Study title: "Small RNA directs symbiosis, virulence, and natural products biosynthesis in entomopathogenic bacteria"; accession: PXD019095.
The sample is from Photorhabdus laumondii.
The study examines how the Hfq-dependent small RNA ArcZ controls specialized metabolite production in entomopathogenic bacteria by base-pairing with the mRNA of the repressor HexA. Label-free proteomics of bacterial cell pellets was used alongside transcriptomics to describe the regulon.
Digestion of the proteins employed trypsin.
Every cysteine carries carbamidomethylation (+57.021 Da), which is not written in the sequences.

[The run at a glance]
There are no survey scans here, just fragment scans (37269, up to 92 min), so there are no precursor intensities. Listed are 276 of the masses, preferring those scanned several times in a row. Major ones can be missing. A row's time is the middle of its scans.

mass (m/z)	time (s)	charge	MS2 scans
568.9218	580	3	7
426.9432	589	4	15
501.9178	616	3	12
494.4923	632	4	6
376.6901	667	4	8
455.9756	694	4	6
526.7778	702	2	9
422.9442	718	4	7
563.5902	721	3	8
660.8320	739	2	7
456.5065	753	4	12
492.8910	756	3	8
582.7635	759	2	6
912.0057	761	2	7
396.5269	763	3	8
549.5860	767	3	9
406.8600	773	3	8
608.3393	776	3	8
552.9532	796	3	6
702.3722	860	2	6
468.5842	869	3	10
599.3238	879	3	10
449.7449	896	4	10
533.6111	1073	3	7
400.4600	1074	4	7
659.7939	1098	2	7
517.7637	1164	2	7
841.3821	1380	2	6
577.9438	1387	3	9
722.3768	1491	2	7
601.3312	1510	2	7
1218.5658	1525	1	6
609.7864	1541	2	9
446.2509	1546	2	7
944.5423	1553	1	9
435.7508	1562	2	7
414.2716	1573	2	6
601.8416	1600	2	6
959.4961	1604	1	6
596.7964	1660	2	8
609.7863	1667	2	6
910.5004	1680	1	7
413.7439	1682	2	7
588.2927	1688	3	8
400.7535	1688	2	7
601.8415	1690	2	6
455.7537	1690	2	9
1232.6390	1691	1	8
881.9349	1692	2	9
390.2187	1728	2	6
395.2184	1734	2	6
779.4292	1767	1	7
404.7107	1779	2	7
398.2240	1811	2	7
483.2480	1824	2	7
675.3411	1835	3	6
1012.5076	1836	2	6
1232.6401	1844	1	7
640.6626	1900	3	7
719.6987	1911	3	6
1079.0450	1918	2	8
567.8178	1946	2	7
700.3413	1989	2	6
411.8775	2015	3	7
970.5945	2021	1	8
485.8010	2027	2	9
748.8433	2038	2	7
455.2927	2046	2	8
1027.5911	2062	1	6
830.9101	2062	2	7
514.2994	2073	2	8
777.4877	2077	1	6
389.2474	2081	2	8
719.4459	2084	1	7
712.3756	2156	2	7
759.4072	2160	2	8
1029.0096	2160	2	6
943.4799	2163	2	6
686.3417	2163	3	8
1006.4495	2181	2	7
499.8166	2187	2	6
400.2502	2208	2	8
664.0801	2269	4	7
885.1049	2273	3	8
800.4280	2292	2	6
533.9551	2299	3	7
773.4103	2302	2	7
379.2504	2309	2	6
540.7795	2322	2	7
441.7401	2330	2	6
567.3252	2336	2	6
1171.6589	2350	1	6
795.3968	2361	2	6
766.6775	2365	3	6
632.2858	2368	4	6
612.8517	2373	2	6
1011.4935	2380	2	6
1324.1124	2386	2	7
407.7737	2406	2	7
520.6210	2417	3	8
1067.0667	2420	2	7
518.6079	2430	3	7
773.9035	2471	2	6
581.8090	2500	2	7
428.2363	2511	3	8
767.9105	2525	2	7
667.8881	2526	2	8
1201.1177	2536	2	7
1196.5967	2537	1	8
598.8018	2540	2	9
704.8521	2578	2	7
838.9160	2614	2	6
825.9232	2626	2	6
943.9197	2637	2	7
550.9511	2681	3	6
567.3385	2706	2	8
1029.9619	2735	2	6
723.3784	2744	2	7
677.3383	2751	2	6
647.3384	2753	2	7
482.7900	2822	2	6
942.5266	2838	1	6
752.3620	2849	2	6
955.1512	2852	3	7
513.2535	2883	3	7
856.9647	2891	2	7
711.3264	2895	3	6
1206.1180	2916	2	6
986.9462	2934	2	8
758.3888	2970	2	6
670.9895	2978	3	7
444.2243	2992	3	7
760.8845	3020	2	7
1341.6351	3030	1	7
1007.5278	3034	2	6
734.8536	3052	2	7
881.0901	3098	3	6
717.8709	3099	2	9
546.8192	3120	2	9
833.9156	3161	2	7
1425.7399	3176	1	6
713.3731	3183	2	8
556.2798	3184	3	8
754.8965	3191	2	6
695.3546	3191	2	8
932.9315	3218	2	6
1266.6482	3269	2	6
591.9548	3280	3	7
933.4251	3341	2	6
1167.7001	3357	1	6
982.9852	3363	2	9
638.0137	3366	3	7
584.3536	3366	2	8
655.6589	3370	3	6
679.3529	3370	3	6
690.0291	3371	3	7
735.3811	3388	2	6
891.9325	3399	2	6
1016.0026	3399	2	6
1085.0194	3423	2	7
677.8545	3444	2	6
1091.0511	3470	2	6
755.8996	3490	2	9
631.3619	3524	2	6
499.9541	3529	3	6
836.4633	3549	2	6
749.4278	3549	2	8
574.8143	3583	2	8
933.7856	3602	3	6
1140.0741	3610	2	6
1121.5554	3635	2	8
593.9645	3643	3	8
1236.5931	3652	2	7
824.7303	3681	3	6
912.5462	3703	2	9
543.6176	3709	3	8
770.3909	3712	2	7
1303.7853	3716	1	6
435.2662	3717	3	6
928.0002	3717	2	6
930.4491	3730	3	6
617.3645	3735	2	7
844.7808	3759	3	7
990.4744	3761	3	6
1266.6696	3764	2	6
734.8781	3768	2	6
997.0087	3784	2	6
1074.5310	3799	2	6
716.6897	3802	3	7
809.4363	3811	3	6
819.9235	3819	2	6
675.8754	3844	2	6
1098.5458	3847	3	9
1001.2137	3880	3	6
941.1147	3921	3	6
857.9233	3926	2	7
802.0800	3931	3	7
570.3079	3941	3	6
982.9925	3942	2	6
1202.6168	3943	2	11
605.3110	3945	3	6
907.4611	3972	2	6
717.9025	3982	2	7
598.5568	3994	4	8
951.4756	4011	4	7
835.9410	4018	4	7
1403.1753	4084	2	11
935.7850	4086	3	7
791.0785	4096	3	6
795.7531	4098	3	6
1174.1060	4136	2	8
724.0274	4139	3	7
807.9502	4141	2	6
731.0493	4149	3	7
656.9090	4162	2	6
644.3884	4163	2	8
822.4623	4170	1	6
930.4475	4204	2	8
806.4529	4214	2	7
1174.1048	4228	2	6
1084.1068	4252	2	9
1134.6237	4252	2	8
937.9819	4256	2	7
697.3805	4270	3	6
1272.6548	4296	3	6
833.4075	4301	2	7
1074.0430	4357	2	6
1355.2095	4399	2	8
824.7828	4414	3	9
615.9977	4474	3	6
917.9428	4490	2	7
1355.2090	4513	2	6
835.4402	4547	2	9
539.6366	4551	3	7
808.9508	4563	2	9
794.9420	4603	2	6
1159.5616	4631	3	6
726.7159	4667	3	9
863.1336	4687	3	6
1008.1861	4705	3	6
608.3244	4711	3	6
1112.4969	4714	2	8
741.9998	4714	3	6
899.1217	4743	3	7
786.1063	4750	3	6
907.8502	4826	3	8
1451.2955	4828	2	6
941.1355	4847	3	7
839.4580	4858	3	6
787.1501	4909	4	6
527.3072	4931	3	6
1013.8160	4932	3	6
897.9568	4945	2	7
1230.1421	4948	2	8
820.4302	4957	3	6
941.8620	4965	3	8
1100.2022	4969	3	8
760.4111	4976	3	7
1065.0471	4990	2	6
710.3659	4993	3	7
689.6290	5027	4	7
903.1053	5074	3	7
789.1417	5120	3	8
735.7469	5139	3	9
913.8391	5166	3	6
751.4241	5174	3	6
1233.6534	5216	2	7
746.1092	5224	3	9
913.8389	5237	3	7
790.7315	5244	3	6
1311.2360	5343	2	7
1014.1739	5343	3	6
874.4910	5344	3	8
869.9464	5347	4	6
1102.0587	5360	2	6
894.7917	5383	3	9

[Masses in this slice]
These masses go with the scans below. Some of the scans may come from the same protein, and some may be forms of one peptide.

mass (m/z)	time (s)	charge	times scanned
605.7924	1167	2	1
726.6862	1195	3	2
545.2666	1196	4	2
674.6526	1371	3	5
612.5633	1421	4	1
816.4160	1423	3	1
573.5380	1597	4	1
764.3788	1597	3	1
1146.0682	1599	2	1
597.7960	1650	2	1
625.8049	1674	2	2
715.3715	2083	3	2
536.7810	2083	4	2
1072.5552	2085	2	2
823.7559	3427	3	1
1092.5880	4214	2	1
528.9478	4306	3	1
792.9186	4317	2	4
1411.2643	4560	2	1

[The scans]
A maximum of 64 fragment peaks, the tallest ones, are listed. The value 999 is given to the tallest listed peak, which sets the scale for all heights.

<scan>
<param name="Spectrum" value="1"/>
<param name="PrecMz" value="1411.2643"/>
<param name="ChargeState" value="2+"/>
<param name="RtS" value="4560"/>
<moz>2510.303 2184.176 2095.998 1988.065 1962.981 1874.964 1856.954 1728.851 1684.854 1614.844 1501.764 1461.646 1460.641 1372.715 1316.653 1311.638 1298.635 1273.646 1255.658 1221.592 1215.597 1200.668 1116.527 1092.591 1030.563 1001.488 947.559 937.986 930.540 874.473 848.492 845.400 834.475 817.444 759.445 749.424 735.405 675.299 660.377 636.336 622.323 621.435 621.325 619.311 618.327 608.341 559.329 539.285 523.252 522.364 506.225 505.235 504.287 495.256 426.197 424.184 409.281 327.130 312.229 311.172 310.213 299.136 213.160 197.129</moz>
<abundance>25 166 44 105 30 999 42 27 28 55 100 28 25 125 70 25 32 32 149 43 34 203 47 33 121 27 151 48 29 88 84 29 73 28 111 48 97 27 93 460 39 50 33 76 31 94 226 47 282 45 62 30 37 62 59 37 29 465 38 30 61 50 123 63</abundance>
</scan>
Leading candidate: LVVPN(+0.98)NPVIPYIEGDGIGVDVTPAMLK 50%; or LVVPNN(+0.98)PVIPYIEGDGIGVDVTPAMLK 45%
The site of the modification is ambiguous.
Source protein: Isocitrate dehydrogenase [NADP] (GPY51_01380, A0A6L9JME1)
Identified fragments (best match):
197.129: int VP
213.160: b2
310.213: int PVI
311.172: int NPV
312.229: b3
327.130: int PN(+0.98)N
409.281: b4
424.184: int PN(+0.98)NP
426.197: int VPN(+0.98)N
523.252: int PN(+0.98)NPV
559.329: y5
621.325: b6-NH3
636.336: int PN(+0.98)NPVI
660.377: y6
675.299: int PYIEGD
735.405: b7
759.445: y7
817.444: b8-NH3
834.475: b8
874.473: y8
930.540: b9-NH3
937.986: y18^2+
947.559: b9
1030.563: y10
1092.591: y21^2+
1200.668: y12
1255.658: y24^2+
1372.715: y14
1501.764: y15
1614.844: y16
1856.954: y18-H2O
1874.964: y18
2184.176: y21
2510.303: y24

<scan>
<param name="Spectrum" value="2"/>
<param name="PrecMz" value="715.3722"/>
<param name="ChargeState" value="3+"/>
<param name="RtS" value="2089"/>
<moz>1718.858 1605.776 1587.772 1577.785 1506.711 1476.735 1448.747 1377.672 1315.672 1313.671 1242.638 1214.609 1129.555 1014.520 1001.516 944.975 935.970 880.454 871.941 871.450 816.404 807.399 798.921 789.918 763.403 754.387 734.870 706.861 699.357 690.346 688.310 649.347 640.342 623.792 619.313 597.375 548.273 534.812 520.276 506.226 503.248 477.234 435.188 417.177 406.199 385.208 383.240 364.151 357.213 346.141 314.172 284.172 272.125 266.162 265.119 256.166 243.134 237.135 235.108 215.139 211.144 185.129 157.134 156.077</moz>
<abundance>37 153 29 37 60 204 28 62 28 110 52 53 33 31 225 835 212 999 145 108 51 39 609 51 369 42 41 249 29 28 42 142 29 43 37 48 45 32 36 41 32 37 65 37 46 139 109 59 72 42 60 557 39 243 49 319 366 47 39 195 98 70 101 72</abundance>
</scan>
Leading candidate: AAIEYAIDNDRESVTLVHK 99%
Source protein: Isocitrate dehydrogenase [NADP] (GPY51_01380, A0A6L9JME1)
Identified fragments:
157.134: int AI-CO
185.129: int AI
215.139: int TL
235.108: int YA
237.135: int VH
243.134: int IE
256.166: b3
266.162: y2-H2O
284.172: y2
314.172: int AIE
346.141: int EYA-H2O
357.213: a4
364.151: int EYA
383.240: y3
385.208: b4
406.199: int IEY
477.234: int AIEY
520.276: a5
534.812: y9^2+
548.273: b5
597.375: y5
619.313: b6
640.342: y11-H2O^2+
649.347: y11^2+
706.861: y12^2+
763.403: y13^2+
789.918: y14-H2O^2+
798.921: y14^2+
871.450: y15-H2O^2+
871.941: y15-NH3^2+
880.454: y15^2+
935.970: y16-H2O^2+
944.975: y16^2+
1001.516: y17^2+

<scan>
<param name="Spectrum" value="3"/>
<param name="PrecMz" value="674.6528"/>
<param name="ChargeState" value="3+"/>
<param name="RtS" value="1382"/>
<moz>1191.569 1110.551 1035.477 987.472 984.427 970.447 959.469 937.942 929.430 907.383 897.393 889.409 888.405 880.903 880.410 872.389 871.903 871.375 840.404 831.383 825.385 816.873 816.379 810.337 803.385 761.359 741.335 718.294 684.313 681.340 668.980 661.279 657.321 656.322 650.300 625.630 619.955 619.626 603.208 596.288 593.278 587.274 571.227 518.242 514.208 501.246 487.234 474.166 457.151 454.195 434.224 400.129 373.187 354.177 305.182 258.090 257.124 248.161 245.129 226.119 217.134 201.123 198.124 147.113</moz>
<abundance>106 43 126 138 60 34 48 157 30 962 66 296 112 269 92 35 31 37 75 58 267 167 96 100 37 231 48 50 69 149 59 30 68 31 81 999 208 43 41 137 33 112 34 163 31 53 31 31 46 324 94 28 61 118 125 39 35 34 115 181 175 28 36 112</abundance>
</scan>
Leading candidate: FPQQCGIGVKPCSEEGTK 99%
Source protein: Isocitrate dehydrogenase [NADP] (GPY51_01380, A0A6L9JME1)
Identified fragments:
147.113: y1
198.124: int PQ-CO
217.134: a2
226.119: int PQ
245.129: b2
248.161: y2
257.124: int QQ
258.090: int PC
305.182: y3
354.177: int PQQ
373.187: b3
434.224: y4
454.195: y8^2+
474.166: int PCSE
501.246: b4
514.208: int PQQC
518.242: y9^2+
571.227: int PQQCG
593.278: y16^3+
596.288: y11^2+
603.208: int PCSEE
625.630: y17^3+
650.300: y6
661.279: b5
668.980: parent-NH3^3+
681.340: y13^2+
684.313: int PQQCGI
718.294: b6
761.359: y14^2+
803.385: a7
810.337: y7
816.379: y15-H2O^2+
816.873: y15-NH3^2+
825.385: y15^2+
831.383: b7
871.375: b8-NH3
872.389: b8-NH3 isotope
880.410: y16-H2O^2+
880.903: y16-NH3^2+
888.405: b8
889.409: y16^2+
907.383: y8
937.942: y17^2+
959.469: a9
970.447: b9-NH3
987.472: b9
1035.477: y9
1191.569: y11

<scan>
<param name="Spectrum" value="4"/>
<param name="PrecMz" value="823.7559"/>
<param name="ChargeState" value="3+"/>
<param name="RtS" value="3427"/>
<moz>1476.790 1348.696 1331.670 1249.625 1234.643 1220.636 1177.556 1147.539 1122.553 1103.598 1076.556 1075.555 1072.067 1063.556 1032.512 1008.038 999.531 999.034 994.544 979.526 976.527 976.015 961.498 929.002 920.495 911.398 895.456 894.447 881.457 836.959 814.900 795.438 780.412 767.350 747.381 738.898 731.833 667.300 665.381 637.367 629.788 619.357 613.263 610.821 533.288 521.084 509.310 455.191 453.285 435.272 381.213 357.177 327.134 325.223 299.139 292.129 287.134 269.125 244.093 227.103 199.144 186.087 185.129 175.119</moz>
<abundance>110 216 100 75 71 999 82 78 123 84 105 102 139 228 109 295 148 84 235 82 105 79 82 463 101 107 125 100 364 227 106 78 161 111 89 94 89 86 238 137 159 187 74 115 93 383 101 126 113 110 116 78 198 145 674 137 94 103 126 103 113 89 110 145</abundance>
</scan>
Leading candidate: YYQGTPSPVKQPELTDMVIFR 99%
Source protein: Isocitrate dehydrogenase [NADP] (GPY51_01380, A0A6L9JME1)
Identified fragments:
175.119: y1
186.087: int QG
227.103: int PE
269.125: int QGT-H2O
287.134: int QGT
292.129: int YQ
299.139: a2
325.223: int PVK
327.134: b2
381.213: int PSPV
435.272: y3
453.285: int PVKQ
455.191: b3
509.310: int PSPVK
610.821: y10^2+
613.263: b5
637.367: int PSPVKQ
665.381: y5
738.898: y12^2+
780.412: y6
836.959: y14^2+
881.457: y7
920.495: y16-NH3^2+
929.002: y16^2+
976.527: y8-H2O
979.526: y17^2+
994.544: y8
999.034: y18-H2O^2+
999.531: y18-NH3^2+
1008.038: y18^2+
1063.556: y19-NH3^2+
1072.067: y19^2+
1220.636: y10
1249.625: b11
1331.670: y11-NH3
1348.696: y11
1476.790: y12

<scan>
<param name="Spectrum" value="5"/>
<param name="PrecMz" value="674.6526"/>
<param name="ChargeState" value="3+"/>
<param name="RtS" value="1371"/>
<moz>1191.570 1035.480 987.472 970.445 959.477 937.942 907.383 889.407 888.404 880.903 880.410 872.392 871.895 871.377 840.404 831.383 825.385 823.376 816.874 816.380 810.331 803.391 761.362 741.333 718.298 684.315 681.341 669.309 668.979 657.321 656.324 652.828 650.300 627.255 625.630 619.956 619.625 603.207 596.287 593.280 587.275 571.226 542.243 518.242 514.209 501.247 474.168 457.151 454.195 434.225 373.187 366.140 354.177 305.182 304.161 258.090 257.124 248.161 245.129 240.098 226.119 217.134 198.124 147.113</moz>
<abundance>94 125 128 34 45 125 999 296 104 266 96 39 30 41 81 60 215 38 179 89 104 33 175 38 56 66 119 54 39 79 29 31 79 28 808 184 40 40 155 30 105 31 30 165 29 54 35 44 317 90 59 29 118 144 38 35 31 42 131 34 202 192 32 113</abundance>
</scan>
Same precursor as scan 3 and at about the same time. The peaks in common include scan 3's y11^2+, y13^2+, y14^2+, y15^2+, y16^2+, y16^3+, y17^2+ and y17^3+.
Leading candidate: FPQQCGIGVKPCSEEGTK 99%
Source protein: Isocitrate dehydrogenase [NADP] (GPY51_01380, A0A6L9JME1)
Identified fragments:
147.113: y1
198.124: int PQ-CO
217.134: a2
226.119: int PQ
245.129: b2
248.161: y2
257.124: int QQ
258.090: int PC
305.182: y3
354.177: int PQQ
373.187: b3
434.225: y4
454.195: y8^2+
474.168: int PCSE
501.247: b4
514.209: int PQQC
518.242: y9^2+
571.226: int PQQCG
593.280: y16^3+
596.287: y11^2+
603.207: int PCSEE
625.630: y17^3+
650.300: y6
652.828: y12^2+
668.979: parent-NH3^3+
669.309: parent-NH3^3+ isotope
681.341: y13^2+
684.315: int PQQCGI
718.298: b6
761.362: y14^2+
803.391: a7
810.331: y7
816.380: y15-H2O^2+
816.874: y15-NH3^2+
825.385: y15^2+
831.383: b7
871.377: b8-NH3
872.392: b8-NH3 isotope
880.410: y16-H2O^2+
880.903: y16-NH3^2+
888.404: b8
889.407: y16^2+
907.383: y8
937.942: y17^2+
959.477: a9
970.445: b9-NH3
987.472: b9
1035.480: y9
1191.570: y11

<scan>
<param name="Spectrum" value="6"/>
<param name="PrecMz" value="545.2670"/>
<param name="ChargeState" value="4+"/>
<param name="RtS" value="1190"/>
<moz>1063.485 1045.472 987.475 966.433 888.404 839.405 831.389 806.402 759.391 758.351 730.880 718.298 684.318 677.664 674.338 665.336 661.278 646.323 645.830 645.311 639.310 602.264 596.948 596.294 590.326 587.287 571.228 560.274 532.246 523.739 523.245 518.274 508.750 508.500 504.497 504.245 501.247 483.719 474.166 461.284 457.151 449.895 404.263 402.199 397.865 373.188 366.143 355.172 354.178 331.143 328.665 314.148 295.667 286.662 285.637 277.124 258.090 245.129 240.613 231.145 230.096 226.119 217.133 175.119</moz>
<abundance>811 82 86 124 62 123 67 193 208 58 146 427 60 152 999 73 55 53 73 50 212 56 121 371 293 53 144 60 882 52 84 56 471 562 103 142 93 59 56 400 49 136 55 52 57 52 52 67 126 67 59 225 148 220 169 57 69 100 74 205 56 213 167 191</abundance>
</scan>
Compared with scan 3, the neutral mass is about 156.10 Da heavier. Recurring here: that scan's b2, b3, b4, b5, b6, b7, b8 and b9. Moved by the same mass: scan 3's y2 to 404.263 (y3 here), y3 to 461.284 (y4 here), y4 to 590.326 (y5 here), y6 to 806.402 (y7 here), y7 to 966.433 (y8 here).
Leading candidate: FPQQCGIGVKPCSEEGTKR 99%
Source protein: Isocitrate dehydrogenase [NADP] (GPY51_01380, A0A6L9JME1)
Identified fragments:
175.119: y1
217.133: a2
226.119: int PQ
230.096: int PC-CO
231.145: y4^2+
245.129: b2
258.090: int PC
286.662: y5-H2O^2+
295.667: y5^2+
331.143: int CGI
354.178: int PQQ
373.188: b3
397.865: y10^3+
404.263: y3
449.895: y12^3+
461.284: y4
474.166: int PCSE
483.719: y8^2+
501.247: b4
508.500: y18^4+
508.750: y18^4+ isotope
523.245: y9-H2O^2+
523.739: y9-H2O^2+ isotope
532.246: y9^2+
571.228: int PQQCG
587.287: y10-H2O^2+
590.326: y5
596.294: y10^2+
645.311: y17^3+
645.830: y11^2+
646.323: y11^2+ isotope
661.278: b5
665.336: y12-H2O^2+
674.338: y12^2+
677.664: y18^3+
684.318: int PQQCGI
718.298: b6
730.880: y13^2+
759.391: y14^2+
806.402: y7
831.389: b7
839.405: y15^2+
888.404: b8
966.433: y8
987.475: b9
1045.472: y9-H2O
1063.485: y9

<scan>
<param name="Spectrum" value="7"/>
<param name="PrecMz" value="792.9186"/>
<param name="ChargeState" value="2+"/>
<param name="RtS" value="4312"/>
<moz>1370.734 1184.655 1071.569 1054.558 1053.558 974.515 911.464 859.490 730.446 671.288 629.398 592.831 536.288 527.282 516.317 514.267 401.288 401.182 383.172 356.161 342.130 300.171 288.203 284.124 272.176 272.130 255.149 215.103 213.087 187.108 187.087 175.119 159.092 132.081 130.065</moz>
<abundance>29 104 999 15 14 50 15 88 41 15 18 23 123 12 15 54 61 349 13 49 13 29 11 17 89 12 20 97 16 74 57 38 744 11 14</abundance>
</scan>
Leading candidate: DVWLPDETLDLIR 99%
Source protein: Isocitrate dehydrogenase [NADP] (GPY51_01380, A0A6L9JME1)
Identified fragments:
159.092: Imm-W
175.119: y1
187.108: a2
213.087: int PD
215.103: b2
272.176: int WL-CO
288.203: y2
300.171: int WL
342.130: int PDE
383.172: b3-H2O
401.182: b3
401.288: y3
514.267: b4
516.317: y4
527.282: y9-H2O^2+
536.288: y9^2+
592.831: y10^2+
629.398: y5
671.288: int PDETLD
730.446: y6
859.490: y7
974.515: y8
1053.558: y9-H2O
1054.558: y9-H2O isotope
1071.569: y9
1184.655: y10
1370.734: y11

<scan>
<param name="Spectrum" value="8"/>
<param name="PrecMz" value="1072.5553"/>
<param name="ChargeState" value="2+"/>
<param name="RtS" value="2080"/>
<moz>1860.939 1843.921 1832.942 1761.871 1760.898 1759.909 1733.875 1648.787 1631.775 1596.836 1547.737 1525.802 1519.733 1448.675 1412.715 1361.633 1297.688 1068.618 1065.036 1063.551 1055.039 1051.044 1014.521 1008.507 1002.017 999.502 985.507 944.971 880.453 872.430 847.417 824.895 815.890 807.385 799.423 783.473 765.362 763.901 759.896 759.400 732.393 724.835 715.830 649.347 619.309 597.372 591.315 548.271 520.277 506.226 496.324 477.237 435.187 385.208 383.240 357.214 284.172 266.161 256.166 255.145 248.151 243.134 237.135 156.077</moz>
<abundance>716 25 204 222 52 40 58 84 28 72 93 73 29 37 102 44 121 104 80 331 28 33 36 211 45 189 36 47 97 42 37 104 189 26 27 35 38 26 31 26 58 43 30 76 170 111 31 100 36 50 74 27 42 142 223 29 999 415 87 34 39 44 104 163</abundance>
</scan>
The same neutral mass as scan 2, at another charge and at about the same time. The peaks in common include scan 2's b5, b6, y2, y3, y5, y11^2+, y15^2+ and y16^2+.
Leading candidate: AAIEYAIDNDRESVTLVHK 99%
Source protein: Isocitrate dehydrogenase [NADP] (GPY51_01380, A0A6L9JME1)
Identified fragments:
237.135: int VH
243.134: int IE
256.166: b3
266.161: y2-H2O
284.172: y2
357.214: a4
383.240: y3
385.208: b4
477.237: int AIEY
496.324: y4
520.277: a5
548.271: b5
591.315: a6
597.372: y5
619.309: b6
649.347: y11^2+
715.830: b13-H2O^2+
724.835: b13^2+
732.393: b7
765.362: b14-H2O^2+
783.473: y7
815.890: b15-H2O^2+
824.895: b15^2+
847.417: b8
872.430: b16-H2O^2+
880.453: y15^2+
944.971: y16^2+
999.502: b18^2+
1063.551: parent-H2O^2+
1068.618: y9
1297.688: y11
1361.633: b12
1412.715: y12
1448.675: b13
1519.733: a14
1525.802: y13
1547.737: b14
1596.836: y14
1648.787: b15
1733.875: a16
1759.909: y15
1760.898: y15 isotope
1761.871: b16
1832.942: a17
1843.921: b17-NH3
1860.939: b17

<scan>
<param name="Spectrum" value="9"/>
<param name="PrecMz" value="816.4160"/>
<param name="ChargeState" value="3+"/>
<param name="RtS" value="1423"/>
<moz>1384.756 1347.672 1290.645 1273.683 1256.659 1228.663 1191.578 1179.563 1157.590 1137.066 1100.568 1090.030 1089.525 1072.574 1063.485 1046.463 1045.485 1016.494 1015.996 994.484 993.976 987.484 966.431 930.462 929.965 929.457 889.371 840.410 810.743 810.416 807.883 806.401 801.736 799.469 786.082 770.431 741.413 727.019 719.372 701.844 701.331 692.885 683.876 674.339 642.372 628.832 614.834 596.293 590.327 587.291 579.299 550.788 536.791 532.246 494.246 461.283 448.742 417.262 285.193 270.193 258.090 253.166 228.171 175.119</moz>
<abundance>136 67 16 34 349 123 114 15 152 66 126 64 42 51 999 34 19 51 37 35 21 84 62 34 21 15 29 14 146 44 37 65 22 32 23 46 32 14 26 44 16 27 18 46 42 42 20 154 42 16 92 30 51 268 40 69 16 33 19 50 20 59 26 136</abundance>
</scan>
Against scan 6, this peptide measures about 269.19 Da heavier. The peaks in common include scan 6's y4, y5, y7, y8, y9, y9^2+, y10^2+ and y12^2+. Moved by the same mass: scan 6's b3 to 642.372 (b5 here), b4 to 770.431 (b6 here), b5 to 930.462 (b7 here), b6 to 987.484 (b8 here), b7 to 1100.568 (b9 here).
Leading candidate: IRFPQQCGIGVKPCSEEGTKR 99%
Source protein: Isocitrate dehydrogenase [NADP] (GPY51_01380, A0A6L9JME1)
Identified fragments:
175.119: y1
228.171: int VK
253.166: b2-NH3
258.090: int PC
270.193: b2
285.193: int GVK
417.262: b3
461.283: y4
494.246: b8^2+
532.246: y9^2+
550.788: b9^2+
579.299: b10^2+
587.291: y10-H2O^2+
590.327: y5
596.293: y10^2+
628.832: b11^2+
642.372: b5
674.339: y12^2+
683.876: b12-H2O^2+
692.885: b12^2+
719.372: y6
741.413: b13^2+
770.431: b6
806.401: y7
810.416: parent-H2O^3+
810.743: parent-NH3^3+
929.457: b16^2+
929.965: b16^2+ isotope
930.462: b7
966.431: y8
987.484: b8
993.976: b17^2+
994.484: b17^2+ isotope
1015.996: y18^2+
1016.494: y18^2+ isotope
1046.463: y9-NH3
1063.485: y9
1072.574: a9
1089.525: y19^2+
1090.030: y19^2+ isotope
1100.568: b9
1137.066: b20^2+
1157.590: b10
1191.578: y10
1228.663: a11
1256.659: b11
1290.645: y11
1347.672: y12
1384.756: b12

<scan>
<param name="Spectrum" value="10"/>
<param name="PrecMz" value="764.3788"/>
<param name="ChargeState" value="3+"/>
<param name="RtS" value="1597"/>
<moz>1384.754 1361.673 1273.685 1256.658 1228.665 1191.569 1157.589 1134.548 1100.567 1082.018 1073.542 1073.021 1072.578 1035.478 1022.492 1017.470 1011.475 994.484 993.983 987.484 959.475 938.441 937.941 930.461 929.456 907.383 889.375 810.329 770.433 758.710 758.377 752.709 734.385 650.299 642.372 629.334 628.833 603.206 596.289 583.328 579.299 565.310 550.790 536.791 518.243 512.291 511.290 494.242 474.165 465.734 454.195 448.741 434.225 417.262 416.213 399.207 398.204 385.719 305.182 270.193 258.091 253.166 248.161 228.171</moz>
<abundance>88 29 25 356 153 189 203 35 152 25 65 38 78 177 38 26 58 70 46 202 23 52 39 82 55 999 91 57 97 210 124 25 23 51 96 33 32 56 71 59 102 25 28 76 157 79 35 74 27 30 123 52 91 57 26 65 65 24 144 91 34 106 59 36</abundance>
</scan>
Against scan 9, the neutral mass is about 156.11 Da lighter. Recurring here: scan 9's b9^2+, b10, b10^2+, b11, b11^2+, b12, b16^2+ and b17^2+. Shifted by that mass, divided by the ion's charge: that scan's y5 to 434.225 (y4 here), y7 to 650.299 (y6 here), y8 to 810.329 (y7 here), y9 to 907.383 (y8 here), y9^2+ to 454.195 (y8^2+ here).
Leading candidate: IRFPQQCGIGVKPCSEEGTK 99%
Source protein: Isocitrate dehydrogenase [NADP] (GPY51_01380, A0A6L9JME1)
Identified fragments:
228.171: int VK
248.161: y2
253.166: b2-NH3
258.091: int PC
270.193: b2
305.182: y3
385.719: b6^2+
416.213: y4-H2O
417.262: b3
434.225: y4
454.195: y8^2+
465.734: b7^2+
474.165: int PCSE
494.242: b8^2+
518.243: y9^2+
550.790: b9^2+
579.299: b10^2+
596.289: y11^2+
603.206: int PCSEE
628.833: b11^2+
629.334: b11^2+ isotope
642.372: b5
650.299: y6
758.377: parent-H2O^3+
758.710: parent-NH3^3+
770.433: b6
810.329: y7
889.375: y8-H2O
907.383: y8
929.456: b16^2+
930.461: b7
937.941: y17^2+
938.441: y17^2+ isotope
959.475: a8
987.484: b8
993.983: b17^2+
994.484: b17^2+ isotope
1011.475: y18^2+
1017.470: y9-H2O
1022.492: b18^2+
1035.478: y9
1072.578: a9
1073.021: b19^2+
1100.567: b9
1134.548: y10
1157.589: b10
1191.569: y11
1228.665: a11
1256.658: b11
1361.673: y13
1384.754: b12

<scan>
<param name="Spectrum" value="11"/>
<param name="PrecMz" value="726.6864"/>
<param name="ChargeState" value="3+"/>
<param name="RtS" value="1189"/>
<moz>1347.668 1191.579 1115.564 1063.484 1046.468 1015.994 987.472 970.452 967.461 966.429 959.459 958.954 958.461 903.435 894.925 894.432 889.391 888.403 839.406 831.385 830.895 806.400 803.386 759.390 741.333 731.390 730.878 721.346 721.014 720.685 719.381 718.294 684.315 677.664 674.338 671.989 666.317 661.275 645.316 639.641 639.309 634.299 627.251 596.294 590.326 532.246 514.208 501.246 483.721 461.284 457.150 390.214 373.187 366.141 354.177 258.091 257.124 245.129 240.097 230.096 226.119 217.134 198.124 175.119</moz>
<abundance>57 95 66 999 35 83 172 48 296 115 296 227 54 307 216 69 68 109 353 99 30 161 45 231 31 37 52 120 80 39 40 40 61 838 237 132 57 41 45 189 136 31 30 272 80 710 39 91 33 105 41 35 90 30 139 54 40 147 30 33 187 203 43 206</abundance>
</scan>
Same neutral mass as scan 6, at another charge and at about the same time. The peaks in common include that scan's y9^2+, y10^2+, y12^2+, y13^2+, y14^2+, y15^2+, y17^3+ and y18^3+.
Leading candidate: FPQQCGIGVKPCSEEGTKR 99%
Source protein: Isocitrate dehydrogenase [NADP] (GPY51_01380, A0A6L9JME1)
Identified fragments:
175.119: y1
198.124: int PQ-CO
217.134: a2
226.119: int PQ
230.096: int PC-CO
245.129: b2
257.124: int QQ
258.091: int PC
354.177: int PQQ
373.187: b3
461.284: y4
483.721: y8^2+
501.246: b4
514.208: int PQQC
532.246: y9^2+
590.326: y5
596.294: y10^2+
645.316: y17^3+
661.275: b5
674.338: y12^2+
677.664: y18^3+
684.315: int PQQCGI
718.294: b6
720.685: parent-H2O^3+
721.014: parent-NH3^3+
721.346: b13-H2O^2+
730.878: y13^2+
731.390: y13^2+ isotope
759.390: y14^2+
803.386: a7
806.400: y7
830.895: y15-NH3^2+
831.385: b7
839.406: y15^2+
888.403: b8
894.432: y16-H2O^2+
894.925: y16-NH3^2+
903.435: y16^2+
958.461: y17-H2O^2+
958.954: y17-NH3^2+
959.459: y17-NH3^2+ isotope
966.429: y8
967.461: y17^2+
970.452: b9-NH3
987.472: b9
1015.994: y18^2+
1063.484: y9
1115.564: b10
1191.579: y10
1347.668: y12

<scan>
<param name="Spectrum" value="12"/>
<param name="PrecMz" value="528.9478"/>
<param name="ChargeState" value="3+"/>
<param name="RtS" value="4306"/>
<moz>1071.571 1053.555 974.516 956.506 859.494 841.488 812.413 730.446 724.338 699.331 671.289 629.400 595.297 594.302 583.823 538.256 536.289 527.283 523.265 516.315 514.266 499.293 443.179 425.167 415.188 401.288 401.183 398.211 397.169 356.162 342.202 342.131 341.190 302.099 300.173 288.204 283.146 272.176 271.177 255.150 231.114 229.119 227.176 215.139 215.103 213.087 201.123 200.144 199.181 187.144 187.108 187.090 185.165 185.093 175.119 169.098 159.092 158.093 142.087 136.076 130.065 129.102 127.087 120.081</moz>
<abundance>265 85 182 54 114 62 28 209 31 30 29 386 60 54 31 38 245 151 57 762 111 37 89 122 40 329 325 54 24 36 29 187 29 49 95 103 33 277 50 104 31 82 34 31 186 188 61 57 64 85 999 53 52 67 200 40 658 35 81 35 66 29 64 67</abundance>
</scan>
Same neutral mass as scan 7, in a different charge state and at about the same time. Shared peaks include that scan's y3, y4, y5, y6, y7, y8, y9 and y9^2+.
Leading candidate: DVWLPDETLDLIR 99%
Source protein: Isocitrate dehydrogenase [NADP] (GPY51_01380, A0A6L9JME1)
Identified fragments:
158.093: y1-NH3
159.092: Imm-W
175.119: y1
185.093: int PD-CO
187.108: a2
187.144: int TL-CO
199.181: int LI-CO
201.123: int LD-CO
213.087: int PD
215.103: b2
215.139: int TL
227.176: int LI
229.119: int LD
271.177: y2-NH3
272.176: int WL-CO
288.204: y2
300.173: int WL
342.131: int PDE
342.202: int LDL
401.183: b3
401.288: y3
443.179: int PDET
499.293: y4-NH3
514.266: b4
516.315: y4
527.283: y9-H2O^2+
536.289: y9^2+
583.823: y10-H2O^2+
629.400: y5
671.289: int PDETLD
730.446: y6
859.494: y7
956.506: y8-H2O
974.516: y8
1053.555: y9-H2O
1071.571: y9

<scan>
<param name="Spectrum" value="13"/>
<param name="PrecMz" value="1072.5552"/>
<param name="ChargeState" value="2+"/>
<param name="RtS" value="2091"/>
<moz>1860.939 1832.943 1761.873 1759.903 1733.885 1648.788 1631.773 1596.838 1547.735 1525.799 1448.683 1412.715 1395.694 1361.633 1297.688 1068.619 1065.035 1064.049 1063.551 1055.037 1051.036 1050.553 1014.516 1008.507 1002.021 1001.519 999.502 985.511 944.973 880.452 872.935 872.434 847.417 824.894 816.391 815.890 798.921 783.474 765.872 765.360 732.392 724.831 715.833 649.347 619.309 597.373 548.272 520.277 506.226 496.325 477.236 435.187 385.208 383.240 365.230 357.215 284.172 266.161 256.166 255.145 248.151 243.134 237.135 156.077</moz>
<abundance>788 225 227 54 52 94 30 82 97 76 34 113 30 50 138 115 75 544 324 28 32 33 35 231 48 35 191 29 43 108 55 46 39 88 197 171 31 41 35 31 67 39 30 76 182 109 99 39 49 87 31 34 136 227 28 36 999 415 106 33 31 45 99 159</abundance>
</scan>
Same precursor as scan 8 and at about the same time. Shared peaks include that scan's y11, y11^2+, y12, y13, y14, y15, y15^2+ and y16^2+.
Leading candidate: AAIEYAIDNDRESVTLVHK 99%
Source protein: Isocitrate dehydrogenase [NADP] (GPY51_01380, A0A6L9JME1)
Identified fragments:
237.135: int VH
243.134: int IE
256.166: b3
266.161: y2-H2O
284.172: y2
357.215: a4
365.230: y3-H2O
383.240: y3
385.208: b4
477.236: int AIEY
496.325: y4
520.277: a5
548.272: b5
597.373: y5
619.309: b6
649.347: y11^2+
715.833: b13-H2O^2+
724.831: b13^2+
732.392: b7
765.360: b14-H2O^2+
765.872: b14-H2O^2+ isotope
783.474: y7
798.921: y14^2+
815.890: b15-H2O^2+
816.391: b15-H2O^2+ isotope
824.894: b15^2+
847.417: b8
872.434: b16-H2O^2+
872.935: b16-H2O^2+ isotope
880.452: y15^2+
944.973: y16^2+
999.502: b18^2+
1001.519: y17^2+
1002.021: y17^2+ isotope
1063.551: parent-H2O^2+
1064.049: parent-NH3^2+
1068.619: y9
1297.688: y11
1361.633: b12
1395.694: y12-NH3
1412.715: y12
1525.799: y13
1547.735: b14
1596.838: y14
1648.788: b15
1733.885: a16
1759.903: y15
1761.873: b16
1832.943: a17
1860.939: b17

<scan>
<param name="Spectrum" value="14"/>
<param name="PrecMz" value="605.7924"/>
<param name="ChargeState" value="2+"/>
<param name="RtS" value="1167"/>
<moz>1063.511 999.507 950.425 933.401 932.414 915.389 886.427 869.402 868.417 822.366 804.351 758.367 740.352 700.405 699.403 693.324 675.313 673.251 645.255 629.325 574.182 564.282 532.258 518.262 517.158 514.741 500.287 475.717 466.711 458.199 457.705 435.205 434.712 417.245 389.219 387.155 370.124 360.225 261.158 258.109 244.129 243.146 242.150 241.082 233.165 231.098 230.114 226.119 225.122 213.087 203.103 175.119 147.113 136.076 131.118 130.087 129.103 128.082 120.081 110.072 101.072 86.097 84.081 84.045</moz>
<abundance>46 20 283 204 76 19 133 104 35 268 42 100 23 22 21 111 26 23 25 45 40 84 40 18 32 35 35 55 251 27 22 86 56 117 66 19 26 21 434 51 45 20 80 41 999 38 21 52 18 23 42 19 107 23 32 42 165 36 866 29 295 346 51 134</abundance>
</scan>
Leading candidate: FLQEEM(+15.99)GVNK 99%
Source protein: Isocitrate dehydrogenase [NADP] (GPY51_01380, A0A6L9JME1)
Identified fragments:
84.045: Imm-E-H2O
84.081: Imm-K-NH3
86.097: Imm-L/I
101.072: Imm-Q
120.081: Imm-F
129.103: y1-H2O
130.087: y1-NH3
147.113: y1
230.114: int QE-CO
233.165: a2
242.150: int LQ
243.146: b2-H2O
244.129: y2-NH3
258.109: int QE
261.158: b2
360.225: y3
387.155: int QEE
389.219: b3
417.245: y4
466.711: y8-H2O^2+
475.717: y8^2+
500.287: y5-CH4SO
518.262: b4
532.258: y9^2+
564.282: y5
629.325: y6-CH4SO
675.313: y6-H2O
693.324: y6
758.367: y7-CH4SO
804.351: y7-H2O
822.366: y7
886.427: y8-CH4SO
932.414: b8-H2O
933.401: b8-NH3
950.425: b8
999.507: y9-CH4SO
1063.511: y9

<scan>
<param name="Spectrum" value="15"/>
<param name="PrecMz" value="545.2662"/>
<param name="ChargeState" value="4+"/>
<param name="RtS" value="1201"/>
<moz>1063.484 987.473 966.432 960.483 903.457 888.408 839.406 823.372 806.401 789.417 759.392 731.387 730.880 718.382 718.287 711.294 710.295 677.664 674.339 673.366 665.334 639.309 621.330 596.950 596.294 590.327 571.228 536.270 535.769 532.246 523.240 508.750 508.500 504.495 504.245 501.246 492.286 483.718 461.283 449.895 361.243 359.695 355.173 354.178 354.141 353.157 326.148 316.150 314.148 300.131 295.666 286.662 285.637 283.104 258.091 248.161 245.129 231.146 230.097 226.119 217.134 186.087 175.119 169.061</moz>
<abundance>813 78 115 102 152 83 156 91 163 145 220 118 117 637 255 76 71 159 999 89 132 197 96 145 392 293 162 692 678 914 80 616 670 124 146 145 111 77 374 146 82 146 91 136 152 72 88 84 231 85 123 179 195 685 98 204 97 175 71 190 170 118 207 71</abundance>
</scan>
Same neutral mass as scan 11, at another charge and at about the same time. The peaks in common include that scan's y9, y9^2+, y10^2+, y12^2+, y13^2+, y14^2+, y15^2+ and y18^3+.
Leading candidate: FPQQCGIGVKPCSEEGTKR 99%
Source protein: Isocitrate dehydrogenase [NADP] (GPY51_01380, A0A6L9JME1)
Identified fragments:
175.119: y1
217.134: a2
226.119: int PQ
230.097: int PC-CO
231.146: y4^2+
245.129: b2
258.091: int PC
286.662: y5-H2O^2+
295.666: y5^2+
354.178: int PQQ
449.895: y12^3+
461.283: y4
483.718: y8^2+
501.246: b4
508.500: y18^4+
508.750: y18^4+ isotope
523.240: y9-H2O^2+
532.246: y9^2+
571.228: int PQQCG
590.327: y5
596.294: y10^2+
665.334: y12-H2O^2+
674.339: y12^2+
677.664: y18^3+
730.880: y13^2+
731.387: y13^2+ isotope
759.392: y14^2+
806.401: y7
839.406: y15^2+
888.408: b8
966.432: y8
987.473: b9
1063.484: y9

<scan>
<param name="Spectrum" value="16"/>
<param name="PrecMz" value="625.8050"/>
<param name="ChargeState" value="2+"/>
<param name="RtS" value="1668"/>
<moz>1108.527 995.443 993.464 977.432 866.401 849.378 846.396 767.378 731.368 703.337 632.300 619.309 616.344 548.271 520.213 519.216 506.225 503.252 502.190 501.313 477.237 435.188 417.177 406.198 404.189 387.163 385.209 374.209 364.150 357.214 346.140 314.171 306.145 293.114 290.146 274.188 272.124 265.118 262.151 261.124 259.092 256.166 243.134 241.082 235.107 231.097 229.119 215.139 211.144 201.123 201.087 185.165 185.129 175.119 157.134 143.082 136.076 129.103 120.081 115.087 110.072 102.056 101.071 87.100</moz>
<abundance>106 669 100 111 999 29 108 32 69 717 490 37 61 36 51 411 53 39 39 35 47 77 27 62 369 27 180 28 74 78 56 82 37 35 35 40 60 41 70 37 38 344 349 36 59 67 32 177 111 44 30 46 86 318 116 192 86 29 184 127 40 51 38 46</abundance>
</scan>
Relative to scan 2, the neutral mass is about 893.50 Da lighter. The peaks in common include scan 2's b3, b4, b5 and b6.
Leading candidate: AAIEYAIDNDR 99%
Source protein: Isocitrate dehydrogenase [NADP] (GPY51_01380, A0A6L9JME1)
Identified fragments:
102.056: Imm-E
115.087: a2
136.076: Imm-Y
143.082: b2
157.134: int AI-CO
175.119: y1
185.129: int AI
201.123: int ID-CO
215.139: int IE-CO
229.119: int ID
235.107: int YA
243.134: int IE
256.166: b3
265.118: int EY-CO
290.146: y2
293.114: int EY
314.171: int AIE
346.140: int EYA-H2O
357.214: a4
364.150: int EYA
385.209: b4
387.163: y3-NH3
404.189: y3
406.198: int IEY
477.237: int AIEY
502.190: y4-NH3
519.216: y4
520.213: y4 isotope
548.271: b5
619.309: b6
632.300: y5
703.337: y6
849.378: y7-NH3
866.401: y7
977.432: y8-H2O
995.443: y8
1108.527: y9

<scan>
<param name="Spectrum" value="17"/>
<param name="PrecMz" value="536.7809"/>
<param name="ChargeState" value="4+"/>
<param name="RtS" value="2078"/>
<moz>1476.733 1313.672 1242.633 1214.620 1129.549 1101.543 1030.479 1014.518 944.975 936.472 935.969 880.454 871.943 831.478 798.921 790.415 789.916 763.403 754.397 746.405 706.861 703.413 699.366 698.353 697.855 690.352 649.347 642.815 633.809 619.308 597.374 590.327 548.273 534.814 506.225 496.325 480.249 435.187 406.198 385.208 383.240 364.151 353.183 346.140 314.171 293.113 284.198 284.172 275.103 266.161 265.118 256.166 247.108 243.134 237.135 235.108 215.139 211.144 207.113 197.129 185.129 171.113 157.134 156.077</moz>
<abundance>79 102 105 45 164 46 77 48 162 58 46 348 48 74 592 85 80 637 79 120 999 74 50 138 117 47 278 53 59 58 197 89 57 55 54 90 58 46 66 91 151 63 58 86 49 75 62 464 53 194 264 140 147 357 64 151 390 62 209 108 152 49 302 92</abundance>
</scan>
The same neutral mass as scan 2, in a different charge state and at about the same time. Recurring here: scan 2's y5, y9^2+, y11^2+, y12^2+, y13^2+, y14^2+, y15^2+ and y16^2+.
Leading candidate: AAIEYAIDNDRESVTLVHK 99%
Source protein: Isocitrate dehydrogenase [NADP] (GPY51_01380, A0A6L9JME1)
Identified fragments:
157.134: int AI-CO
185.129: int AI
197.129: int TL-H2O
207.113: int YA-CO
215.139: int TL
235.108: int YA
237.135: int VH
243.134: int IE
256.166: b3
265.118: int EY-CO
266.161: y2-H2O
275.103: int EY-H2O
284.172: y2
293.113: int EY
314.171: int AIE
346.140: int EYA-H2O
364.151: int EYA
383.240: y3
385.208: b4
406.198: int IEY
496.325: y4
534.814: y9^2+
548.273: b5
597.374: y5
619.308: b6
649.347: y11^2+
697.855: y12-H2O^2+
698.353: y12-NH3^2+
706.861: y12^2+
754.397: y13-H2O^2+
763.403: y13^2+
789.916: y14-H2O^2+
790.415: y14-NH3^2+
798.921: y14^2+
871.943: y15-NH3^2+
880.454: y15^2+
935.969: y16-H2O^2+
936.472: y16-H2O^2+ isotope
944.975: y16^2+

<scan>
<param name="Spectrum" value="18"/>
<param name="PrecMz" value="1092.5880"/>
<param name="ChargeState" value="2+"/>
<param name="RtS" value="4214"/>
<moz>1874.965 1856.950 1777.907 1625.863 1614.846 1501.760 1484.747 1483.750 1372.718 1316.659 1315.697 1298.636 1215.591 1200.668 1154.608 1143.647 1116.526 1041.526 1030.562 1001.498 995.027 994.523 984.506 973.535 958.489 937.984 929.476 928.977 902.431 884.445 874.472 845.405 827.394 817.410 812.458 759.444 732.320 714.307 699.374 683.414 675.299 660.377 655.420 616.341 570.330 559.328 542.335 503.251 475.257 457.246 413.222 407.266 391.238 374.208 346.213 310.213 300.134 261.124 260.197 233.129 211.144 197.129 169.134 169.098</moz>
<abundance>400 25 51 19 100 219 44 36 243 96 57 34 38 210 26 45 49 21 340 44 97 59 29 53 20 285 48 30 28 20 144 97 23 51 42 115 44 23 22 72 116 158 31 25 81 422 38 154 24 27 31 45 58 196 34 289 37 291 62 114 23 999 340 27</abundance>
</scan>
Leading candidate: PVIPYIEGDGIGVDVTPAMLK 99%
Source protein: Isocitrate dehydrogenase [NADP] (GPY51_01380, A0A6L9JME1)
Identified fragments:
169.098: int PA
169.134: a2
197.129: b2
211.144: int IP
233.129: int PY-CO
260.197: y2
261.124: int PY
300.134: int PAM
310.213: b3
374.208: y3-NH3
391.238: y3
407.266: b4
413.222: int PAML
503.251: int PYIE
542.335: a5
559.328: y5
570.330: b5
655.420: a6
660.377: y6
675.299: int PYIEGD
683.414: b6
759.444: y7
812.458: b7
874.472: y8
928.977: y18-H2O^2+
929.476: y18-NH3^2+
937.984: y18^2+
973.535: y9
984.506: b9
994.523: y19^2+
995.027: y19^2+ isotope
1030.562: y10
1041.526: b10
1143.647: y11
1154.608: b11
1200.668: y12
1315.697: y13
1372.718: y14
1483.750: y15-H2O
1484.747: y15-H2O isotope
1501.760: y15
1614.846: y16
1777.907: y17
1856.950: y18-H2O
1874.965: y18

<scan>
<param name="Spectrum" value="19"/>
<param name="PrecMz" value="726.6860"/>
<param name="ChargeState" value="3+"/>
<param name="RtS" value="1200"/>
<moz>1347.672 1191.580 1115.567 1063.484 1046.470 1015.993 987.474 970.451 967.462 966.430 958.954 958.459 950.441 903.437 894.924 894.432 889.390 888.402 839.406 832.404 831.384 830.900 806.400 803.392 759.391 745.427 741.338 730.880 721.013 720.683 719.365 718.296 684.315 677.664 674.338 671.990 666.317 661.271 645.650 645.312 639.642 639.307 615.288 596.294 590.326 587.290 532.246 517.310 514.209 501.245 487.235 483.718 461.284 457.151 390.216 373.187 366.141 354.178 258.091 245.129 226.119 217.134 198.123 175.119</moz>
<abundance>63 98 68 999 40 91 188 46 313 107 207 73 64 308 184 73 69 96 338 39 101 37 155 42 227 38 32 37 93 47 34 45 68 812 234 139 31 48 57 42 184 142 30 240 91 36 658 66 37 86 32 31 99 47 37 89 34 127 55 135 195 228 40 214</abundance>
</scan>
The same neutral mass as scan 15, at another charge and at about the same time. The peaks in common include scan 15's y9, y9^2+, y10^2+, y12^2+, y13^2+, y14^2+, y15^2+ and y18^3+.
Leading candidate: FPQQCGIGVKPCSEEGTKR 99%
Source protein: Isocitrate dehydrogenase [NADP] (GPY51_01380, A0A6L9JME1)
Identified fragments:
175.119: y1
198.123: int PQ-CO
217.134: a2
226.119: int PQ
245.129: b2
258.091: int PC
354.178: int PQQ
373.187: b3
461.284: y4
483.718: y8^2+
501.245: b4
514.209: int PQQC
532.246: y9^2+
587.290: y10-H2O^2+
590.326: y5
596.294: y10^2+
645.312: y17^3+
645.650: y17^3+ isotope
661.271: b5
674.338: y12^2+
677.664: y18^3+
684.315: int PQQCGI
718.296: b6
719.365: y6
720.683: parent-H2O^3+
721.013: parent-NH3^3+
730.880: y13^2+
759.391: y14^2+
803.392: a7
806.400: y7
830.900: y15-NH3^2+
831.384: b7
839.406: y15^2+
888.402: b8
894.432: y16-H2O^2+
894.924: y16-NH3^2+
903.437: y16^2+
958.459: y17-H2O^2+
958.954: y17-NH3^2+
966.430: y8
967.462: y17^2+
970.451: b9-NH3
987.474: b9
1015.993: y18^2+
1063.484: y9
1115.567: b10
1191.580: y10
1347.672: y12

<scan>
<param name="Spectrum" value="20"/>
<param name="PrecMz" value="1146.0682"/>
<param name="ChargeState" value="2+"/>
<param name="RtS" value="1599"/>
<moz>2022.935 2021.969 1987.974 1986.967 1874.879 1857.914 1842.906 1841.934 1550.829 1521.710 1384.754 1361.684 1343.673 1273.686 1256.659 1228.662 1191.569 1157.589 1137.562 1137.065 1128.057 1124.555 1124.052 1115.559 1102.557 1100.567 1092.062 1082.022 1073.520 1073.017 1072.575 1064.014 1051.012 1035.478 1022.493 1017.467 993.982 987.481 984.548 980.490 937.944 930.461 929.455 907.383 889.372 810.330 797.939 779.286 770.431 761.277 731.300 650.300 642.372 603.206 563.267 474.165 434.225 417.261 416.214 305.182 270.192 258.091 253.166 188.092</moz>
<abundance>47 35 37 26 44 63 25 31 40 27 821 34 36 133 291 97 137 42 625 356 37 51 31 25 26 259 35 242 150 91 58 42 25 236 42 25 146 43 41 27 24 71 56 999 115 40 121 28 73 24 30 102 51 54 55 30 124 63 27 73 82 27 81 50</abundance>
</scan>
The same neutral mass as scan 10, in a different charge state and at about the same time. The peaks in common include scan 10's y4, y6, y7, y8, y9, y11, y13 and y17^2+.
Leading candidate: IRFPQQCGIGVKPCSEEGTK 99%
Source protein: Isocitrate dehydrogenase [NADP] (GPY51_01380, A0A6L9JME1)
Identified fragments:
253.166: b2-NH3
258.091: int PC
270.192: b2
305.182: y3
416.214: y4-H2O
417.261: b3
434.225: y4
474.165: int PCSE
563.267: y5
603.206: int PCSEE
642.372: b5
650.300: y6
770.431: b6
810.330: y7
889.372: y8-H2O
907.383: y8
929.455: b16^2+
930.461: b7
937.944: y17^2+
987.481: b8
993.982: b17^2+
1017.467: y9-H2O
1022.493: b18^2+
1035.478: y9
1064.014: b19-H2O^2+
1072.575: a9
1073.017: b19^2+
1073.520: b19^2+ isotope
1100.567: b9
1137.065: parent-H2O^2+
1137.562: parent-NH3^2+
1157.589: b10
1191.569: y11
1228.662: a11
1256.659: b11
1343.673: y13-H2O
1361.684: y13
1384.754: b12
1521.710: y14
1857.914: b16
1874.879: y17
1986.967: b17
1987.974: b17 isotope

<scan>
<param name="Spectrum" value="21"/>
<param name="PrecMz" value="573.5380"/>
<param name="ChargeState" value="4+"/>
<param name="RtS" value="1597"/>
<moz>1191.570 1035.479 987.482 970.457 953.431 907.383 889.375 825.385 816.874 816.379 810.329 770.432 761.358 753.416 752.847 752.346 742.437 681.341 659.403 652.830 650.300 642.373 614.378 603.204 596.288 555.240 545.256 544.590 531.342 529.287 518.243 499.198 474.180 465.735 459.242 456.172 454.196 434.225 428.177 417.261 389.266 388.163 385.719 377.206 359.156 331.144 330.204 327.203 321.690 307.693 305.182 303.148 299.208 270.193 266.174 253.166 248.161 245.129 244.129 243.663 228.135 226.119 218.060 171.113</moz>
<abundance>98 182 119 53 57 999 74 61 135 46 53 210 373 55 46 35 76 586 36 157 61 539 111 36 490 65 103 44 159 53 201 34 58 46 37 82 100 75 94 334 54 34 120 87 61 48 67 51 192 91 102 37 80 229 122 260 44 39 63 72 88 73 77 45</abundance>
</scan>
The same neutral mass as scan 20, in a different charge state and at about the same time. The peaks in common include scan 20's b8, y3, y4, y6, y7, y8, y9 and y11.
Leading candidate: IRFPQQCGIGVKPCSEEGTK 99%
Source protein: Isocitrate dehydrogenase [NADP] (GPY51_01380, A0A6L9JME1)
Identified fragments:
171.113: int GI
218.060: int CG
226.119: int PQ
228.135: int GIG
245.129: int FP
248.161: y2
253.166: b2-NH3
270.193: b2
305.182: y3
321.690: b5^2+
327.203: int GIGV
331.144: int CGI
377.206: b6-NH3^2+
385.719: b6^2+
388.163: int CGIG
389.266: a3
417.261: b3
434.225: y4
454.196: y8^2+
465.735: b7^2+
474.180: int QQCG
518.243: y9^2+
529.287: int RFPQ
545.256: y5-H2O
596.288: y11^2+
603.204: int PCSEE
614.378: a5
642.373: b5
650.300: y6
652.830: y12^2+
681.341: y13^2+
742.437: a6
752.346: y14-H2O^2+
752.847: y14-NH3^2+
761.358: y14^2+
770.432: b6
810.329: y7
816.379: y15-H2O^2+
816.874: y15-NH3^2+
825.385: y15^2+
889.375: y8-H2O
907.383: y8
970.457: b8-NH3
987.482: b8
1035.479: y9
1191.570: y11

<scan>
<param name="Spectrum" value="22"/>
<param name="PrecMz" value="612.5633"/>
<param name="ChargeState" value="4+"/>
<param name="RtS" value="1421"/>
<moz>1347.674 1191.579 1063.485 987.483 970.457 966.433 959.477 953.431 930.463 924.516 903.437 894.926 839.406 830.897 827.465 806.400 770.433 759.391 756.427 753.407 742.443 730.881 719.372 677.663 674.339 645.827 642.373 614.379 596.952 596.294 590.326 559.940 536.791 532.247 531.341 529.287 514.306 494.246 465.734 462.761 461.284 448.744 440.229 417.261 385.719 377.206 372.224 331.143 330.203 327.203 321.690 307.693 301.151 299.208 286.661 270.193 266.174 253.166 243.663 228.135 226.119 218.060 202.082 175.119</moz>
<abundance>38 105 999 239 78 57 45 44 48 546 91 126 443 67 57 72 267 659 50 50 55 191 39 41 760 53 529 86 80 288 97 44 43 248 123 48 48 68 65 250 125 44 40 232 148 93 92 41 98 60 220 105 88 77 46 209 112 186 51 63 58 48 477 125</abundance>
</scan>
Same neutral mass as scan 9, at another charge and at about the same time. Shared peaks include that scan's y7, y8, y9, y9^2+, y10, y10^2+, y12 and y12^2+.
Leading candidate: IRFPQQCGIGVKPCSEEGTKR 99%
Source protein: Isocitrate dehydrogenase [NADP] (GPY51_01380, A0A6L9JME1)
Identified fragments:
175.119: y1
218.060: int CG
226.119: int PQ
228.135: int GIG
253.166: b2-NH3
270.193: b2
286.661: y5-H2O^2+
321.690: b5^2+
327.203: int GIGV
331.143: int CGI
377.206: b6-NH3^2+
385.719: b6^2+
417.261: b3
461.284: y4
465.734: b7^2+
494.246: b8^2+
529.287: int RFPQ
532.247: y9^2+
559.940: y15^3+
590.326: y5
596.294: y10^2+
614.379: a5
642.373: b5
645.827: y11^2+
674.339: y12^2+
677.663: y18^3+
719.372: y6
730.881: y13^2+
742.443: a6
753.407: b6-NH3
759.391: y14^2+
770.433: b6
806.400: y7
830.897: y15-NH3^2+
839.406: y15^2+
894.926: y16-NH3^2+
903.437: y16^2+
930.463: b7
959.477: a8
966.433: y8
970.457: b8-NH3
987.483: b8
1063.485: y9
1191.579: y10
1347.674: y12

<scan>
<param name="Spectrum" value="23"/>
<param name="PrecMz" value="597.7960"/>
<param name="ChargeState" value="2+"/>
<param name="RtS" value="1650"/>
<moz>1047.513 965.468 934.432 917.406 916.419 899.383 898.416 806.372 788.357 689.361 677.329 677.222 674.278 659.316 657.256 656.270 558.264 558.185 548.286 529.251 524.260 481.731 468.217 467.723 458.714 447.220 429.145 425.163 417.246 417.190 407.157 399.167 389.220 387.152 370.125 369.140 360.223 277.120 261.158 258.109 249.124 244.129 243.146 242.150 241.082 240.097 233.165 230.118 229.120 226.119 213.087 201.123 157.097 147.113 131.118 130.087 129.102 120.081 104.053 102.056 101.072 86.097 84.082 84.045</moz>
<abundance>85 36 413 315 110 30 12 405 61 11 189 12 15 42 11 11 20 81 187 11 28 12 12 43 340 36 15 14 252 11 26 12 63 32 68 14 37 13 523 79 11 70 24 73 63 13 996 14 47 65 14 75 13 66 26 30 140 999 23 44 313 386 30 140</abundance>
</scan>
Compared with scan 14, this peptide measures about 15.99 Da lighter. Recurring here: that scan's b2, b3, y1, y3 and y4. Moved by the same mass, divided by the ion's charge: that scan's b8 to 934.432, y5 to 548.286, y6 to 677.329, y7 to 806.372, y8^2+ to 467.723.
Leading candidate: FLQEEMGVNK 99%
Source protein: Isocitrate dehydrogenase [NADP] (GPY51_01380, A0A6L9JME1)
Identified fragments:
84.045: Imm-E-H2O
84.082: Imm-K-NH3
86.097: Imm-L/I
101.072: Imm-Q
102.056: Imm-E
104.053: Imm-M
120.081: Imm-F
129.102: y1-H2O
130.087: y1-NH3
147.113: y1
157.097: int GV
230.118: int QE-CO
233.165: a2
240.097: int QE-H2O
242.150: int LQ
243.146: b2-H2O
244.129: y2-NH3
258.109: int QE
261.158: b2
360.223: y3
369.140: int QEE-H2O
387.152: int QEE
389.220: b3
417.246: y4
458.714: y8-H2O^2+
467.723: y8^2+
468.217: y8^2+ isotope
524.260: y9^2+
548.286: y5
659.316: y6-H2O
677.329: y6
788.357: y7-H2O
806.372: y7
916.419: b8-H2O
917.406: b8-NH3
934.432: b8
1047.513: y9

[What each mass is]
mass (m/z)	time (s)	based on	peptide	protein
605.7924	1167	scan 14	FLQEEM(+15.99)GVNK	Isocitrate dehydrogenase [NADP] (A0A6L9JME1)
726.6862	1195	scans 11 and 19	FPQQCGIGVKPCSEEGTKR	Isocitrate dehydrogenase [NADP] (A0A6L9JME1)
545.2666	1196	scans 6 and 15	FPQQCGIGVKPCSEEGTKR	Isocitrate dehydrogenase [NADP] (A0A6L9JME1)
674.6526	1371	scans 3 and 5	FPQQCGIGVKPCSEEGTK	Isocitrate dehydrogenase [NADP] (A0A6L9JME1)
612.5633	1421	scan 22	IRFPQQCGIGVKPCSEEGTKR	Isocitrate dehydrogenase [NADP] (A0A6L9JME1)
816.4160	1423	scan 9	IRFPQQCGIGVKPCSEEGTKR	Isocitrate dehydrogenase [NADP] (A0A6L9JME1)
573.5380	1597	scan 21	IRFPQQCGIGVKPCSEEGTK	Isocitrate dehydrogenase [NADP] (A0A6L9JME1)
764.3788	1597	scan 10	IRFPQQCGIGVKPCSEEGTK	Isocitrate dehydrogenase [NADP] (A0A6L9JME1)
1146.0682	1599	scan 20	IRFPQQCGIGVKPCSEEGTK	Isocitrate dehydrogenase [NADP] (A0A6L9JME1)
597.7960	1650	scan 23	FLQEEMGVNK	Isocitrate dehydrogenase [NADP] (A0A6L9JME1)
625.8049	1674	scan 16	AAIEYAIDNDR	Isocitrate dehydrogenase [NADP] (A0A6L9JME1)
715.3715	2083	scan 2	AAIEYAIDNDRESVTLVHK	Isocitrate dehydrogenase [NADP] (A0A6L9JME1)
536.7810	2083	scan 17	AAIEYAIDNDRESVTLVHK	Isocitrate dehydrogenase [NADP] (A0A6L9JME1)
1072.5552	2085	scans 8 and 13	AAIEYAIDNDRESVTLVHK	Isocitrate dehydrogenase [NADP] (A0A6L9JME1)
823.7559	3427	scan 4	YYQGTPSPVKQPELTDMVIFR	Isocitrate dehydrogenase [NADP] (A0A6L9JME1)
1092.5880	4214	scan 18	PVIPYIEGDGIGVDVTPAMLK	Isocitrate dehydrogenase [NADP] (A0A6L9JME1)
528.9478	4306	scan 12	DVWLPDETLDLIR	Isocitrate dehydrogenase [NADP] (A0A6L9JME1)
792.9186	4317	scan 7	DVWLPDETLDLIR	Isocitrate dehydrogenase [NADP] (A0A6L9JME1)
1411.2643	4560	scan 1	LVVPN(+0.98)NPVIPYIEGDGIGVDVTPAMLK (site uncertain)	Isocitrate dehydrogenase [NADP] (A0A6L9JME1)

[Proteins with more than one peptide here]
- Scans 1, 2, 3, 4, 5, 6, 7, 8, 9, 10, 11, 12, 13, 14, 15, 16, 17, 18, 19, 20, 21, 22 and 23: 11 peptides of Isocitrate dehydrogenase [NADP] (GPY51_01380, A0A6L9JME1). These scans cover residues 22-48, 82-94, 134-154, 179-209 and 213-231 of its 417 residues.